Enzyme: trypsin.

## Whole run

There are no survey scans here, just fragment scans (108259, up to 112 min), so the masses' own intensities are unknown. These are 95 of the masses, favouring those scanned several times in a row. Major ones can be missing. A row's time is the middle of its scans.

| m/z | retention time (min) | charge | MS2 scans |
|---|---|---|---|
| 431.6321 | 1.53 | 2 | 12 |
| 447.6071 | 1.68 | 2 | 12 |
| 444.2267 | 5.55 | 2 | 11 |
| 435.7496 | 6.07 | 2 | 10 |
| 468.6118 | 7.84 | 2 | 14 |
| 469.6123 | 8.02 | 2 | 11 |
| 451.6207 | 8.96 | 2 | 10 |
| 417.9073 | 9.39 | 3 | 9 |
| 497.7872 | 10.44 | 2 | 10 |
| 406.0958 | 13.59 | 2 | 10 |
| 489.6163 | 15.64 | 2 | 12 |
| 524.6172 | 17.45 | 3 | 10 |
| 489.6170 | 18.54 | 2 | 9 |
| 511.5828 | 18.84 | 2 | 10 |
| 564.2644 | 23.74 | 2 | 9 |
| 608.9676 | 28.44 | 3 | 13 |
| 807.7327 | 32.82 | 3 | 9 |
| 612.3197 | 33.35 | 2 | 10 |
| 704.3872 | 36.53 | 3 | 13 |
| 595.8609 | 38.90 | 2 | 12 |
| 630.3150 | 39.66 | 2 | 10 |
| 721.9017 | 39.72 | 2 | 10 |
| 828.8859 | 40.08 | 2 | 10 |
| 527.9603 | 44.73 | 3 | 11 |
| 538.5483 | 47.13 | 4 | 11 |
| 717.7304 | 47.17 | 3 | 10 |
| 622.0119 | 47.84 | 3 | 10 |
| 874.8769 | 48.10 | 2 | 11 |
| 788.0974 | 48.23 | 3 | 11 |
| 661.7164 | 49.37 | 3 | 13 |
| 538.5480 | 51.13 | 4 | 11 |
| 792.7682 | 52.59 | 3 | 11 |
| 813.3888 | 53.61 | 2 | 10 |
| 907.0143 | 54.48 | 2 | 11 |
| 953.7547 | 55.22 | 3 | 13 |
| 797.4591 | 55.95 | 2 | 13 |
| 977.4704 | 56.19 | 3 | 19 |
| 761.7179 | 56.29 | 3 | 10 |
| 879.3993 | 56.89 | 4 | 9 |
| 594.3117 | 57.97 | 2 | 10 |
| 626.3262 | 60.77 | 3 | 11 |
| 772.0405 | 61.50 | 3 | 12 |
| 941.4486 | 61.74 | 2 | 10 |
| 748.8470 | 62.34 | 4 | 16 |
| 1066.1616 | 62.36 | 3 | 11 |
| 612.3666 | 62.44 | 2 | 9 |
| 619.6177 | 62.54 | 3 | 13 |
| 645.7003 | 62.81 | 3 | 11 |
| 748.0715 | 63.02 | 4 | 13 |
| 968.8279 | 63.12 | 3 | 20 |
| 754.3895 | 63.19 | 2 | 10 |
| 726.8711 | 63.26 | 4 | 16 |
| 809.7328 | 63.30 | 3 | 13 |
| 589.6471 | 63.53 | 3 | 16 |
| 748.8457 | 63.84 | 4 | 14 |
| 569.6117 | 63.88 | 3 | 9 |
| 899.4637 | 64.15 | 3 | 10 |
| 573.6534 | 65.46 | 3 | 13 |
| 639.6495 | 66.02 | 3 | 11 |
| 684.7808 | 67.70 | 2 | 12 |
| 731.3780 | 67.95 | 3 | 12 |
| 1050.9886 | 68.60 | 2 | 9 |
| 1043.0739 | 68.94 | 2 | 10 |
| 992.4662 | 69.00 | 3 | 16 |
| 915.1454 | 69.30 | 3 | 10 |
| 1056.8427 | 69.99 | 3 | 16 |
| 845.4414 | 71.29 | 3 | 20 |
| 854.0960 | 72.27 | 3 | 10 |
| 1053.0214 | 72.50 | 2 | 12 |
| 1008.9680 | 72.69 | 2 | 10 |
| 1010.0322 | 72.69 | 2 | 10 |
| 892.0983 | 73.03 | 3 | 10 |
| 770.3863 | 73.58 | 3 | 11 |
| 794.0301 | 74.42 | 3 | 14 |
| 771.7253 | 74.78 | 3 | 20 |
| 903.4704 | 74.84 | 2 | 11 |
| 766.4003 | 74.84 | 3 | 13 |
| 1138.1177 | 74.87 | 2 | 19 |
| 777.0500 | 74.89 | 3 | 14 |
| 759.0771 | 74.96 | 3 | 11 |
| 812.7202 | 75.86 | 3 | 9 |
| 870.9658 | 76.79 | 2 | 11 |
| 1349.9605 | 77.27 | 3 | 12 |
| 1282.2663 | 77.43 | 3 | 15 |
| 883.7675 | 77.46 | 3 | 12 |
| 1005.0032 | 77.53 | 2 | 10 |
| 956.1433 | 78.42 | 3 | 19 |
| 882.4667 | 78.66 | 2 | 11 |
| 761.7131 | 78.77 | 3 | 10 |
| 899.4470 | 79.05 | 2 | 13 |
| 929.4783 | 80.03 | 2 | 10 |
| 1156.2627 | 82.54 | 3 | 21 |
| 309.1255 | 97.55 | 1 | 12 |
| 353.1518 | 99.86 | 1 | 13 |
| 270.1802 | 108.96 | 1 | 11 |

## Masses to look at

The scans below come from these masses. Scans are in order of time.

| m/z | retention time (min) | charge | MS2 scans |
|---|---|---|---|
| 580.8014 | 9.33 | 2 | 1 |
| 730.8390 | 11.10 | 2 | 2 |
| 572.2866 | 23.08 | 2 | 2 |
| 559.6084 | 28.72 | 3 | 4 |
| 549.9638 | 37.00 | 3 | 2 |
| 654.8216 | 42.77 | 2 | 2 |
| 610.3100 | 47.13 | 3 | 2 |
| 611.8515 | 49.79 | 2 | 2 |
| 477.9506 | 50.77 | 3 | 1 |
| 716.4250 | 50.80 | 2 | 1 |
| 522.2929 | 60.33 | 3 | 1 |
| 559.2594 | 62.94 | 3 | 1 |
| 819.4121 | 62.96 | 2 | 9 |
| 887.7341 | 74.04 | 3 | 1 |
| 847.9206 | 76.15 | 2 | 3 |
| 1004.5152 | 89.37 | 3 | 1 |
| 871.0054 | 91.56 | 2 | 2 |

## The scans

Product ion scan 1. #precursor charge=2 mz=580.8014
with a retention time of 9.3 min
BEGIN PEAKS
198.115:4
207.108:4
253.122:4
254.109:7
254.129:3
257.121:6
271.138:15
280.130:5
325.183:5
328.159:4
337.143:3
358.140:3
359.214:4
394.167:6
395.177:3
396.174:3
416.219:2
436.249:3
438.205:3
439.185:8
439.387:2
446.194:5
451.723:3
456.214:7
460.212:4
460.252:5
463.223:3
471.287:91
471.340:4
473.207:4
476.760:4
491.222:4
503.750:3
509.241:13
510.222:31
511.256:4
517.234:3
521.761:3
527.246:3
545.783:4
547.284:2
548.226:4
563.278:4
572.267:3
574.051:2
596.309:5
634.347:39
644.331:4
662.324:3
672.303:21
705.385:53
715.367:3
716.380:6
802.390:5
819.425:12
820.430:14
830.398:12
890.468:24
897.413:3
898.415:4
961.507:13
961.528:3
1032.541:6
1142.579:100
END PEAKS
Assignment: QAAANAYPQVK
Confidence: confident, 99%
Lower-ranked matches: none close
Matched peaks: y4 (471.29), y6 (705.39), y5 (634.35), b6-NH3 (510.22), y8 (890.47), b7-H2O (672.30), b3 (271.14), y9 (961.51), b6-H2O (509.24), y7 (819.43), b5-NH3 (439.19), b3-NH3 (254.11), b5 (456.21), y10 (1032.54), internal AAN (257.12), internal PQV (325.18), y7-NH3 (802.39), internal AYPQ (460.21), b3-H2O (253.12), internal AAAN (328.16), b5-H2O (438.21), b9-H2O (897.41), b6 (527.25)

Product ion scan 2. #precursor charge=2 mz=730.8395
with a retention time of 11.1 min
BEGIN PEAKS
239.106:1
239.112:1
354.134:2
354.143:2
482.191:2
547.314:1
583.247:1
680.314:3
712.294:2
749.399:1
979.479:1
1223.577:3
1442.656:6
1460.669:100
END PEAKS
Assignment: THDQTEAMTLGTR
Confidence: probable, 90%
Lower-ranked matches: none close
Matched peaks: prec (1460.67), y12^2+ (680.31), b3 (354.14), b6 (712.29), b4 (482.19), y9 (979.48), b5 (583.25), y7 (749.40), y5 (547.31), b2 (239.11)

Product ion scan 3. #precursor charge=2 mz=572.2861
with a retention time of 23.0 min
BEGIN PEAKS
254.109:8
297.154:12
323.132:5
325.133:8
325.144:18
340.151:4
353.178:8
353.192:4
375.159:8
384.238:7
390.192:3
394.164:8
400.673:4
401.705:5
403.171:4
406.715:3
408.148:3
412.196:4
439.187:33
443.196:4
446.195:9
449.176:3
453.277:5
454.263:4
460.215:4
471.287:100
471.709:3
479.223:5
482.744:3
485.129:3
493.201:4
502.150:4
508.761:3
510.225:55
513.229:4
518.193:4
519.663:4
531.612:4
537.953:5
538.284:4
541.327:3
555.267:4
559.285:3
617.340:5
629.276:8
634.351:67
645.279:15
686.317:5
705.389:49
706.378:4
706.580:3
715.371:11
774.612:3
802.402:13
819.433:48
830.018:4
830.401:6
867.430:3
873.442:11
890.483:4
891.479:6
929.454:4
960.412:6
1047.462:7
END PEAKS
Against scan 1, the neutral mass is about 17.03 Da lighter. Recurring here: that scan's y4, y5, y6, y7 and y8. Shifted by that mass: scan 1's b3 to 254.11, b5 to 439.19, b6 to 510.23.
Assignment: [Gln->pyro-Glu]-QAAANAYPQVK
Confidence: confident, 99%
Lower-ranked matches: none close
Matched peaks: y4 (471.29), y5 (634.35), b6 (510.23), y6 (705.39), y7 (819.43), b5 (439.19), b4 (325.14), y7-NH3 (802.40), a4 (297.15), y8-NH3 (873.44), b3 (254.11), y5-NH3 (617.34), y4-H2O (453.28), y7-NH3^2+ (401.71), b6-NH3 (493.20), y6^2+ (353.19), y8 (890.48), internal AYPQ (460.22), y4-NH3 (454.26)

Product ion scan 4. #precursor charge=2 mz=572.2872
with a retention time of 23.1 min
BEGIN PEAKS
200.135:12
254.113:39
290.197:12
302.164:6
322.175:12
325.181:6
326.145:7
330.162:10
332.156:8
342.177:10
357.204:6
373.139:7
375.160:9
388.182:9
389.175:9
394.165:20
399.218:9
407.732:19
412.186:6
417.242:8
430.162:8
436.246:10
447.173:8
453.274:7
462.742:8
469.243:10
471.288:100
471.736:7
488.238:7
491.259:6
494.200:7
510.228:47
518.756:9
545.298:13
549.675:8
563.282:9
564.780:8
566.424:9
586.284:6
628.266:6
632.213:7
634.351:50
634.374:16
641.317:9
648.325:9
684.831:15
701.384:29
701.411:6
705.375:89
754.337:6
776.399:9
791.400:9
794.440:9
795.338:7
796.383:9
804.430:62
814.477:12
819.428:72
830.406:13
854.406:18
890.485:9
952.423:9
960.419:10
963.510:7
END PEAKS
The same precursor as scan 3 and at about the same time. The peaks in common include that scan's b3, b6, y4, y5 and y7.
Assignment: [Gln->pyro-Glu]-QAAANAYPQVK
Confidence: probable, 90%
Lower-ranked matches: none close
Matched peaks: y4 (471.29), y7 (819.43), y5 (634.35), b6 (510.23), b3 (254.11), prec-H2O^2+ (563.28), internal AYP (332.16), y3-NH3 (357.20)

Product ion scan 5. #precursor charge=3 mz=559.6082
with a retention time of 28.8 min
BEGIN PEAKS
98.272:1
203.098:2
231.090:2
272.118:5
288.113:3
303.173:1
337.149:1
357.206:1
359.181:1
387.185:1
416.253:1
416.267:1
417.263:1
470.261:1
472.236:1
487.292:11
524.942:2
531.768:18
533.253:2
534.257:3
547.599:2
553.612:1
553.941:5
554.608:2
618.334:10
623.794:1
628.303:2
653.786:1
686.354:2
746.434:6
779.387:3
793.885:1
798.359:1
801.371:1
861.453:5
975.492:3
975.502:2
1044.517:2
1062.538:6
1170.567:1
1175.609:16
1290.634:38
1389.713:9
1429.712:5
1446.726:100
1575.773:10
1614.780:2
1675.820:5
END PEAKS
Assignment: TEGVDLSNDKMALQR
Confidence: confident, 99%
Lower-ranked matches: none close
Matched peaks: y13 (1446.73), y11 (1290.63), y9^2+ (531.77), y10 (1175.61), y4 (487.29), y5 (618.33), y14 (1575.77), y12 (1389.71), y9 (1062.54), y6 (746.43), y13-NH3 (1429.71), prec-NH3^3+ (553.94), y7 (861.45), b3 (288.11), y14-H2O^2+ (779.39), a2 (203.10), y8 (975.50), y9-H2O (1044.52), y12-H2O^2+ (686.35), y2 (303.17), prec-H2O^3+ (553.61), b4 (387.19), y3 (416.27), b8-H2O (798.36), y4-NH3 (470.26)

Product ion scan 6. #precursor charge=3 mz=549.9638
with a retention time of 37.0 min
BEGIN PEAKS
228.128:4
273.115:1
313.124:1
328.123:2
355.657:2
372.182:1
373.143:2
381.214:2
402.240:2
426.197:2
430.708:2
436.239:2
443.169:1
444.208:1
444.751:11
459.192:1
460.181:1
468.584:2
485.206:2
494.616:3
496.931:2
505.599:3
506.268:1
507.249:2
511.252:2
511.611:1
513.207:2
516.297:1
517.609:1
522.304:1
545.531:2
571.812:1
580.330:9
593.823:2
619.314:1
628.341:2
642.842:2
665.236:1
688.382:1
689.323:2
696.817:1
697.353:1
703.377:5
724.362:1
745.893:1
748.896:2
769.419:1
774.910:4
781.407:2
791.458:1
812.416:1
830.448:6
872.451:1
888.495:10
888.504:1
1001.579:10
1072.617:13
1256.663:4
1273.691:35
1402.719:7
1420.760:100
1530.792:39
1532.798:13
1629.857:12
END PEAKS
Assignment: no confident match

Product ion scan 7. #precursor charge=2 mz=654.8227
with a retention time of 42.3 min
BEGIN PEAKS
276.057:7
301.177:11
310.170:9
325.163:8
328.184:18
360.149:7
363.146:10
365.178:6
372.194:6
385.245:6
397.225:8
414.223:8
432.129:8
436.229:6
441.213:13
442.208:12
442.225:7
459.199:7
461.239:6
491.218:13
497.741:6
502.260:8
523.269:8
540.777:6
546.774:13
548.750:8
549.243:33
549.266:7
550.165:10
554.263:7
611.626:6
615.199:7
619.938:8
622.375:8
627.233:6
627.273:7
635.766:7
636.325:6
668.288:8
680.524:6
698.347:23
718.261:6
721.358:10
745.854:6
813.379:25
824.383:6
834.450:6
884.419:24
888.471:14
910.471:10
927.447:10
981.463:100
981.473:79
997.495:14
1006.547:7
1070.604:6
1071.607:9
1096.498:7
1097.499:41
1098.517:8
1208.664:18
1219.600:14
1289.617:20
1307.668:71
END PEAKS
Assignment: VLDPADSGLMYK
Confidence: confident, 99%
Lower-ranked matches: none close
Matched peaks: y9 (981.47), y7 (813.38), y8 (884.42), b7 (698.35), b3 (328.18), y3 (441.21), y10^2+ (548.75), y10 (1096.50)

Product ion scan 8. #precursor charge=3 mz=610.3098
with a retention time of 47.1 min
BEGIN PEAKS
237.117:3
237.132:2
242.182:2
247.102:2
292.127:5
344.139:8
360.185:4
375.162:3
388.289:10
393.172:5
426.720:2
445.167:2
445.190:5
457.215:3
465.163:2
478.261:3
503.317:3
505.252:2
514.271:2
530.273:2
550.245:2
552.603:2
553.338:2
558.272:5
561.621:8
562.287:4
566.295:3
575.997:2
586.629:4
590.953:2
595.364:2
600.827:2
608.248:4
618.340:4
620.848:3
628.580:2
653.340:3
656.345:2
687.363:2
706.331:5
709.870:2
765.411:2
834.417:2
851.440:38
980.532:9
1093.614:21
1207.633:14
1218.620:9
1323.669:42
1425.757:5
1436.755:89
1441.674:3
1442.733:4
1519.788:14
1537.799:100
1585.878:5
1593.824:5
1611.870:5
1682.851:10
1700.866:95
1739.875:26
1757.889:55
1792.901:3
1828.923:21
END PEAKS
Assignment: AGYTLDDIKSFDDLKK
Confidence: confident, 99%
Lower-ranked matches: none close
Matched peaks: y13 (1537.80), y14 (1700.87), y12 (1436.76), y15 (1757.89), y11 (1323.67), y15-H2O (1739.88), y9 (1093.61), prec (1828.92), y13-H2O (1519.79), y3 (388.29), y14-H2O (1682.85), y8 (980.53), b3 (292.13), b4 (393.17), internal TLDD (445.19), y5 (618.34), y15^3+ (586.63), b4-H2O (375.16), y4 (503.32), y11-H2O^2+ (653.34), y6 (765.41), y7-H2O (834.42), y12-H2O^2+ (709.87), y7^2+ (426.72)

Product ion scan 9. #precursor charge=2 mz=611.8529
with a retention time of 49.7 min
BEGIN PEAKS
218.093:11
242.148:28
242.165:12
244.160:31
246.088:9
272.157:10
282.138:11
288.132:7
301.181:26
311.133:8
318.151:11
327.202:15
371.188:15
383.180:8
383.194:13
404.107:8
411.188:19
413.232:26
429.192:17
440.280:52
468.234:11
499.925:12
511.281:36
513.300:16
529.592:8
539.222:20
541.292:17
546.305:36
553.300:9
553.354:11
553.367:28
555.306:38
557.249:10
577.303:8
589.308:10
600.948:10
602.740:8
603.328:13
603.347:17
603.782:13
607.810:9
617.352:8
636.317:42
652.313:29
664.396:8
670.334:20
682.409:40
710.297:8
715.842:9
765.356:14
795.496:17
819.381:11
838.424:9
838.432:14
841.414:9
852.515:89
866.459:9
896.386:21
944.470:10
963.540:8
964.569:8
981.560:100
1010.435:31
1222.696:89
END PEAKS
Assignment: LQEGLEIPVPK
Confidence: confident, 99%
Lower-ranked matches: none close
Matched peaks: y9 (981.56), y8 (852.52), prec (1222.70), y4 (440.28), y6 (682.41), y10^2+ (555.31), y10-H2O^2+ (546.31), y2 (244.16), b6-H2O (652.31), b2 (242.15), y5 (553.37), b6 (670.33), b4-NH3 (411.19), y7 (795.50), b5 (541.29), prec-NH3^2+ (603.35), internal EGLE (429.19), a5 (513.30), b3 (371.19), y6-H2O (664.40), y9-H2O (963.54)

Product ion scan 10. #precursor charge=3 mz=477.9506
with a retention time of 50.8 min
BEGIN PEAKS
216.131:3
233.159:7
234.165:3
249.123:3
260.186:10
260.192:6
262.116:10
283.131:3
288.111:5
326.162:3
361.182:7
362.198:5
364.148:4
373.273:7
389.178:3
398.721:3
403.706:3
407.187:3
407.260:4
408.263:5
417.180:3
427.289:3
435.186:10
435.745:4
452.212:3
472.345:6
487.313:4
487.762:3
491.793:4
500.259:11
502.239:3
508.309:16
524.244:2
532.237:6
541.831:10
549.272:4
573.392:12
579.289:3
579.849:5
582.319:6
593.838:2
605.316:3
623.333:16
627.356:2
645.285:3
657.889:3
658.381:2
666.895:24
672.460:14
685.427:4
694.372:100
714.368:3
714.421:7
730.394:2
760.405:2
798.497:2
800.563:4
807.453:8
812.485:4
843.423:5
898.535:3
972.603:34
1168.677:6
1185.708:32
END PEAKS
Assignment: VFNVGDKVTVLIK
Confidence: confident, 99%
Lower-ranked matches: none close
Matched peaks: y9 (972.60), y11 (1185.71), y12^2+ (666.90), y6 (672.46), y5 (573.39), b5-NH3 (500.26), b3 (361.18), y3 (373.27), y11-NH3 (1168.68), y4 (472.35), y2 (260.19), y7 (800.56), internal TVLI (427.29), y8-NH3 (898.54), y12-H2O^2+ (657.89), y12-NH3^2+ (658.38), b7 (760.41)

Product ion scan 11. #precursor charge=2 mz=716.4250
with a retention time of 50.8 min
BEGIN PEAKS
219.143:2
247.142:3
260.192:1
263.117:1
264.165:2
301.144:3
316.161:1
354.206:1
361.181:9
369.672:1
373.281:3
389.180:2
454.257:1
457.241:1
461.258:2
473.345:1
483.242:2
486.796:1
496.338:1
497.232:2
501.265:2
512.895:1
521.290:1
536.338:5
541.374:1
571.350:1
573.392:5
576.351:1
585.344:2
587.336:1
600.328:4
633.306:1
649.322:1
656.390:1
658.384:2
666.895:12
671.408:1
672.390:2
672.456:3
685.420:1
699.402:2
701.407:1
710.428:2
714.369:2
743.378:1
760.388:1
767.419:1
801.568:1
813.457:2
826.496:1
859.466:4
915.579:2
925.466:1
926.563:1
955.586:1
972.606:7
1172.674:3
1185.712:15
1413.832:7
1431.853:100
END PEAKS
The same neutral mass as scan 10, in a different charge state and at about the same time. Shared peaks include that scan's b7, y2, y3, y5, y6, y9, y11 and y12^2+.
Assignment: VFNVGDKVTVLIK
Confidence: confident, 99%
Lower-ranked matches: none close
Matched peaks: prec (1431.85), y11 (1185.71), y12^2+ (666.90), b3 (361.18), y9 (972.61), y10^2+ (536.34), y5 (573.39), b8 (859.47), y6 (672.46), b11 (1172.67), b2 (247.14), y3 (373.28), y12-NH3^2+ (658.38), y8 (915.58), y2 (260.19), b10-H2O^2+ (521.29), b7-NH3 (743.38), y9^2+ (486.80), b7 (760.39), y9-NH3 (955.59)

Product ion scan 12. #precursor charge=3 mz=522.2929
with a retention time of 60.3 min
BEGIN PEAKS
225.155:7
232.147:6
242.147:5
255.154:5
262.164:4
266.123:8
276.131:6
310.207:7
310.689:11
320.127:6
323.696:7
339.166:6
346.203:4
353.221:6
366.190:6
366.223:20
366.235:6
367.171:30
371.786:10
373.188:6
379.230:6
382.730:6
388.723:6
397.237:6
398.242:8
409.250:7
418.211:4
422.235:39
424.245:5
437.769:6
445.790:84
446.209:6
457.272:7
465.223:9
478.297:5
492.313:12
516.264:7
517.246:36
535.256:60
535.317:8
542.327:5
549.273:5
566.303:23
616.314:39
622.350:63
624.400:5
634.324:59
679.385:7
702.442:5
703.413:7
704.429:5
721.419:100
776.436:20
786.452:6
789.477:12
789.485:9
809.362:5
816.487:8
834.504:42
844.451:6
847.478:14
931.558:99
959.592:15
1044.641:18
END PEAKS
Assignment: AGHVPATPLVSIFGAK
Confidence: probable, 90%
Lower-ranked matches: none close
Matched peaks: y7 (721.42), y9 (931.56), y6 (622.35), b7 (634.32), y8 (834.50), b7-H2O (616.31), y4 (422.24), y5 (535.32), y8-H2O (816.49), b3 (266.12), internal PLV (310.21), y9-H2O^2+ (457.27), y7-H2O (703.41), b8^2+ (366.19), b9 (844.45), internal FGA (276.13)

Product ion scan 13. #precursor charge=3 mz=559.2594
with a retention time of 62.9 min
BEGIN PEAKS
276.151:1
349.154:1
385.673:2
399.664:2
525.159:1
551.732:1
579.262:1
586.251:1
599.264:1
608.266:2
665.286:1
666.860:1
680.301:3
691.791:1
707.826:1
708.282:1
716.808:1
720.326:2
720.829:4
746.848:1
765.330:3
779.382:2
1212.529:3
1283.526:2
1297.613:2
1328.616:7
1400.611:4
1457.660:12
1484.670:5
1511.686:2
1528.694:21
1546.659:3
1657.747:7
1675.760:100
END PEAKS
Assignment: FAELLGEVVTDSTEK + a calcium ion in place of two protons (+37.947 Da) (site open)
Confidence: probable, 90%
Lower-ranked matches: none close
Matched peaks: prec (1675.76), y14 (1528.69), y13 (1457.66), y12 (1328.62), b13 (1400.61), y13-NH3^2+ (720.83), y6 (680.30), b11 (1212.53), b14-H2O (1511.69), y13-H2O^2+ (720.33), y7 (779.38), y11^2+ (608.27), y2 (276.15), y10^2+ (551.73), y11-H2O^2+ (599.26), y5 (579.26)

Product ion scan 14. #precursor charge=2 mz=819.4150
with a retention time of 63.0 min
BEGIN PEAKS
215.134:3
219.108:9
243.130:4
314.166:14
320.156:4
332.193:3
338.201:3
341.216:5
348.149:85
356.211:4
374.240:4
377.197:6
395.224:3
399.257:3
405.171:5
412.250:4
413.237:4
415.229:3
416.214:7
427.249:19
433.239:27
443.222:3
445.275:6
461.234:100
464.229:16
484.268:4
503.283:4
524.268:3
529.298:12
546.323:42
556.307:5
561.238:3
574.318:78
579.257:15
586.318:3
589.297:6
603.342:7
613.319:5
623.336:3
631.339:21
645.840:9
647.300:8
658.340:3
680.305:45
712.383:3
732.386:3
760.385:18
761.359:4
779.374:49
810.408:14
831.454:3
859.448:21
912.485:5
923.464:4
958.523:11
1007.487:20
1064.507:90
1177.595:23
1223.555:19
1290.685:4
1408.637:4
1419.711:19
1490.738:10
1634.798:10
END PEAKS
Compared with scan 13, this peptide measures about 37.94 Da lighter. The peaks in common include that scan's y5, y6 and y7. Moved by the same mass, divided by the ion's charge: scan 13's y11^2+ to 589.30, y12 to 1290.69, y13 to 1419.71, y14 to 1490.74.
Assignment: FAELLGEVVTDSTEK
Confidence: confident, 99%
Lower-ranked matches: none close
Matched peaks: b4 (461.23), y10 (1064.51), b3 (348.15), b5 (574.32), y7 (779.37), y6 (680.31), a5 (546.32), a4 (433.24), y11 (1177.60), b8 (859.45), b6 (631.34), y9 (1007.49), y13 (1419.71), internal AELL (427.25), b7 (760.39), y4 (464.23), y5 (579.26), internal AEL (314.17), prec-H2O^2+ (810.41), b9 (958.52), y14 (1490.74), y12^2+ (645.84), b2 (219.11), a6 (603.34), y3 (377.20), y11^2+ (589.30), b6-H2O (613.32), b5-H2O (556.31), a3 (320.16), y12 (1290.69), internal ELLG (413.24), internal EL (243.13), y7-H2O (761.36), b4-H2O (443.22), a8 (831.45), a7 (732.39), y5-H2O (561.24)
Likely co-fragmented peptide: IINAPENYVDDMLK/2 at m/z 817.90, with b3 (341.22), b4 (412.25), y10 (1223.56), y12 (1408.64)

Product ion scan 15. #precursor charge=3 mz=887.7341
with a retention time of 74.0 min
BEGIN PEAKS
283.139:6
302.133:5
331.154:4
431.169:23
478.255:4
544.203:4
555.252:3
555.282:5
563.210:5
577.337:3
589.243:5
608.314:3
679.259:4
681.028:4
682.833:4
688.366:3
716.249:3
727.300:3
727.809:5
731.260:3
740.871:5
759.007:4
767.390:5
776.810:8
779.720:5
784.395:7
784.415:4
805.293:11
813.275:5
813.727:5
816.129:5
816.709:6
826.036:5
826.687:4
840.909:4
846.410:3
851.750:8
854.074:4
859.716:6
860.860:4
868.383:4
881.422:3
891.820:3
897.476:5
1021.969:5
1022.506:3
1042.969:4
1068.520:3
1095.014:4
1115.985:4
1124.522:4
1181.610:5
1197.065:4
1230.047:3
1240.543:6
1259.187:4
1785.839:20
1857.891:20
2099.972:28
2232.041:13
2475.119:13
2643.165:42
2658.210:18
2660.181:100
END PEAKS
Assignment: SVDEMGDAATFHGYAPDLGYEFLR
Confidence: probable, 90%
Lower-ranked matches: none close
Matched peaks: y19 (2099.97), b4 (431.17), y15 (1785.84), y22 (2475.12), b8 (805.29), b15^2+ (776.81), y6 (784.40), y7 (897.48), b3 (302.13), y18^2+ (1021.97), y9^2+ (555.28), y20^2+ (1115.99), b5-H2O (544.20), b7-H2O (716.25)

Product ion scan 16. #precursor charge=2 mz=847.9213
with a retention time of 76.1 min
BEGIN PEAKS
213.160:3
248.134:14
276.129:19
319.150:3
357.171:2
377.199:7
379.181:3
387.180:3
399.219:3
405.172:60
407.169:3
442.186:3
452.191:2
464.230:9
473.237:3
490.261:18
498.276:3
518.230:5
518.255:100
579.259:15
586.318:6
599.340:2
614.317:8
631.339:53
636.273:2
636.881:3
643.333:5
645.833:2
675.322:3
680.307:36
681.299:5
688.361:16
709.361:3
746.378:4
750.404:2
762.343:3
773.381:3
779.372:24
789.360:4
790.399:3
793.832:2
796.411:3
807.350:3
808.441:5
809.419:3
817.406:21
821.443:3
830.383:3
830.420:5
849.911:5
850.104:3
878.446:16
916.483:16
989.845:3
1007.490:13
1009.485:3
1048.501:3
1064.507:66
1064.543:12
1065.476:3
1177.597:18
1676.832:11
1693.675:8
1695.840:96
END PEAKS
Compared with scan 14, the neutral mass is about 57.01 Da heavier. Shared peaks include that scan's y4, y5, y6, y7, y9, y10, y11 and y12^2+. Moved by the same mass: that scan's b2 to 276.13, b3 to 405.17, b4 to 518.26, b5 to 631.34, b6 to 688.36.
Assignment: [Carbamidomethyl]-FAELLGEVVTDSTEK
Confidence: likely, 75%
Lower-ranked matches: none close
Matched peaks: b4 (518.26), y10 (1064.51), b3 (405.17), b5 (631.34), y6 (680.31), y7 (779.37), b7 (817.41), b2 (276.13), a4 (490.26), y11 (1177.60), b6 (688.36), y8 (878.45), b8 (916.48), y5 (579.26), a2 (248.13), y9 (1007.49), y4 (464.23), y3 (377.20), y7-NH3 (762.34), internal LGEV (399.22), y12^2+ (645.83)

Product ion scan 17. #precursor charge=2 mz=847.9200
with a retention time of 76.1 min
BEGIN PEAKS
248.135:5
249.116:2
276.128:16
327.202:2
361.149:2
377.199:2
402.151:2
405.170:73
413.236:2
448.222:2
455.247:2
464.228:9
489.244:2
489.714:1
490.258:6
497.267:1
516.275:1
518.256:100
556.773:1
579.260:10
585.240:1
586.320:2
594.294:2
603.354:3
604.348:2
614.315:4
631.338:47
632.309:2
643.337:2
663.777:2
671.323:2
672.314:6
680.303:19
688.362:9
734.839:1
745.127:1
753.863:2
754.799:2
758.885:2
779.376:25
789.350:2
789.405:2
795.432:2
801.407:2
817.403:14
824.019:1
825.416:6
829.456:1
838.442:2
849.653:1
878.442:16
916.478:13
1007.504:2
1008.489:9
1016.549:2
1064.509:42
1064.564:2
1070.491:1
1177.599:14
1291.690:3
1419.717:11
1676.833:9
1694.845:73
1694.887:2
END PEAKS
Relative to scan 14, this peptide measures about 57.01 Da heavier. Recurring here: that scan's y3, y4, y5, y6, y7, y9, y10 and y11. Shifted by that mass: that scan's b3 to 405.17, b4 to 518.26, b5 to 631.34, b6 to 688.36, b7 to 817.40.
Assignment: [Carbamidomethyl]-FAELLGEVVTDSTEK
Confidence: likely, 75%
Lower-ranked matches: none close
Matched peaks: b4 (518.26), b3 (405.17), prec (1694.85), b5 (631.34), y10 (1064.51), y7 (779.38), y6 (680.30), b2 (276.13), y8 (878.44), b7 (817.40), y11 (1177.60), b8 (916.48), b13 (1419.72), y5 (579.26), b6 (688.36), y4 (464.23), a2 (248.14), a7 (789.41), y3 (377.20), y9 (1007.50), internal ELLG (413.24)

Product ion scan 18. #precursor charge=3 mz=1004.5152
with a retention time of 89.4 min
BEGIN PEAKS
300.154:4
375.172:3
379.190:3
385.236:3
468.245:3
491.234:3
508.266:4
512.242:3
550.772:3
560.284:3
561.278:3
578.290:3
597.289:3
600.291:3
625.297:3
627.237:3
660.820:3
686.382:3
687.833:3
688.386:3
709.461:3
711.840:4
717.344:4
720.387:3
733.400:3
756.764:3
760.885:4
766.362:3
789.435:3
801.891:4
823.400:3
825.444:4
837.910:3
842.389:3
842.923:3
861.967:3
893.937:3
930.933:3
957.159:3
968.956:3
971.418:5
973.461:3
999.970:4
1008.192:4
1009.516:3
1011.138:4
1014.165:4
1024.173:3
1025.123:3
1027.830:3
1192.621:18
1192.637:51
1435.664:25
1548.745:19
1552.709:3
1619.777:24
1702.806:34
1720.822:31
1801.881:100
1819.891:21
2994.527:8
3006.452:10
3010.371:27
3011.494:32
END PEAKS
Assignment: NPIHVTDC[Carbamidomethyl]ALAGADIATVPYNVIVQMTK
Confidence: probable, 90%
Lower-ranked matches: none close
Matched peaks: b18-H2O (1801.88), y10 (1192.64), b17-H2O (1702.81), b17 (1720.82), b14 (1435.66), b16 (1619.78), b18 (1819.89), b15 (1548.75), internal ADI (300.15), b16-NH3^2+ (801.89), b10^2+ (561.28), b12^2+ (625.30), internal PYNVIV (686.38), b15-NH3^2+ (766.36), b13^2+ (660.82)

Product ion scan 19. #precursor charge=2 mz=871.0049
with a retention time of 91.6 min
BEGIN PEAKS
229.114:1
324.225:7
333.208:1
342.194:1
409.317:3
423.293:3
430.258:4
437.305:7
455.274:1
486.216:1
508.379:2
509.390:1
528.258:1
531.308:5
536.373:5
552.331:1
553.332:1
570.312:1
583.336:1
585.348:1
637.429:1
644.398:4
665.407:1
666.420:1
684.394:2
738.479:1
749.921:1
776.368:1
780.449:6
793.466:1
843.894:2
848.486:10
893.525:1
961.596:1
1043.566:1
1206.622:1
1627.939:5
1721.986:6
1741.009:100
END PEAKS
Assignment: LPIIVEDLGFLTPSVK
Confidence: confident, 99%
Lower-ranked matches: none close
Matched peaks: y8 (848.49), b3 (324.23), b4 (437.31), b7 (780.45), y15 (1627.94), y5 (531.31), b5 (536.37), y6 (644.40), y4 (430.26), internal PIIV (423.29), a5 (508.38), b8 (893.53), b6 (665.41), y3 (333.21), internal PIIVE (552.33)

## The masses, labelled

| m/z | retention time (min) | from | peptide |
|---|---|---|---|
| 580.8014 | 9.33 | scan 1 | QAAANAYPQVK |
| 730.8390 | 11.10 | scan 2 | THDQTEAMTLGTR |
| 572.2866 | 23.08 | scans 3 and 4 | [Gln->pyro-Glu]-QAAANAYPQVK |
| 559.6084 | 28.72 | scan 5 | TEGVDLSNDKMALQR |
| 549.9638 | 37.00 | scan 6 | not assigned |
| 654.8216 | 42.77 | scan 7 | VLDPADSGLMYK |
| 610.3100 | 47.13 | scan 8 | AGYTLDDIKSFDDLKK |
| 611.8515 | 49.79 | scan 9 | LQEGLEIPVPK |
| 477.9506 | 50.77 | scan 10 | VFNVGDKVTVLIK |
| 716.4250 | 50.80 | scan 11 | VFNVGDKVTVLIK |
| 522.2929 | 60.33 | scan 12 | AGHVPATPLVSIFGAK |
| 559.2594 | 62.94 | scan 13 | FAELLGEVVTDSTEK with a calcium ion in place of two protons (+37.947 Da) (unlocalised) |
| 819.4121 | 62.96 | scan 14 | FAELLGEVVTDSTEK |
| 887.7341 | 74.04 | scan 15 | SVDEMGDAATFHGYAPDLGYEFLR |
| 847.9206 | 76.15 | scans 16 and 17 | [Carbamidomethyl]-FAELLGEVVTDSTEK (uncertain) |
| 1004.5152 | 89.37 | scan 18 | NPIHVTDC[Carbamidomethyl]ALAGADIATVPYNVIVQMTK |
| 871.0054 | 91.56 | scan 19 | LPIIVEDLGFLTPSVK |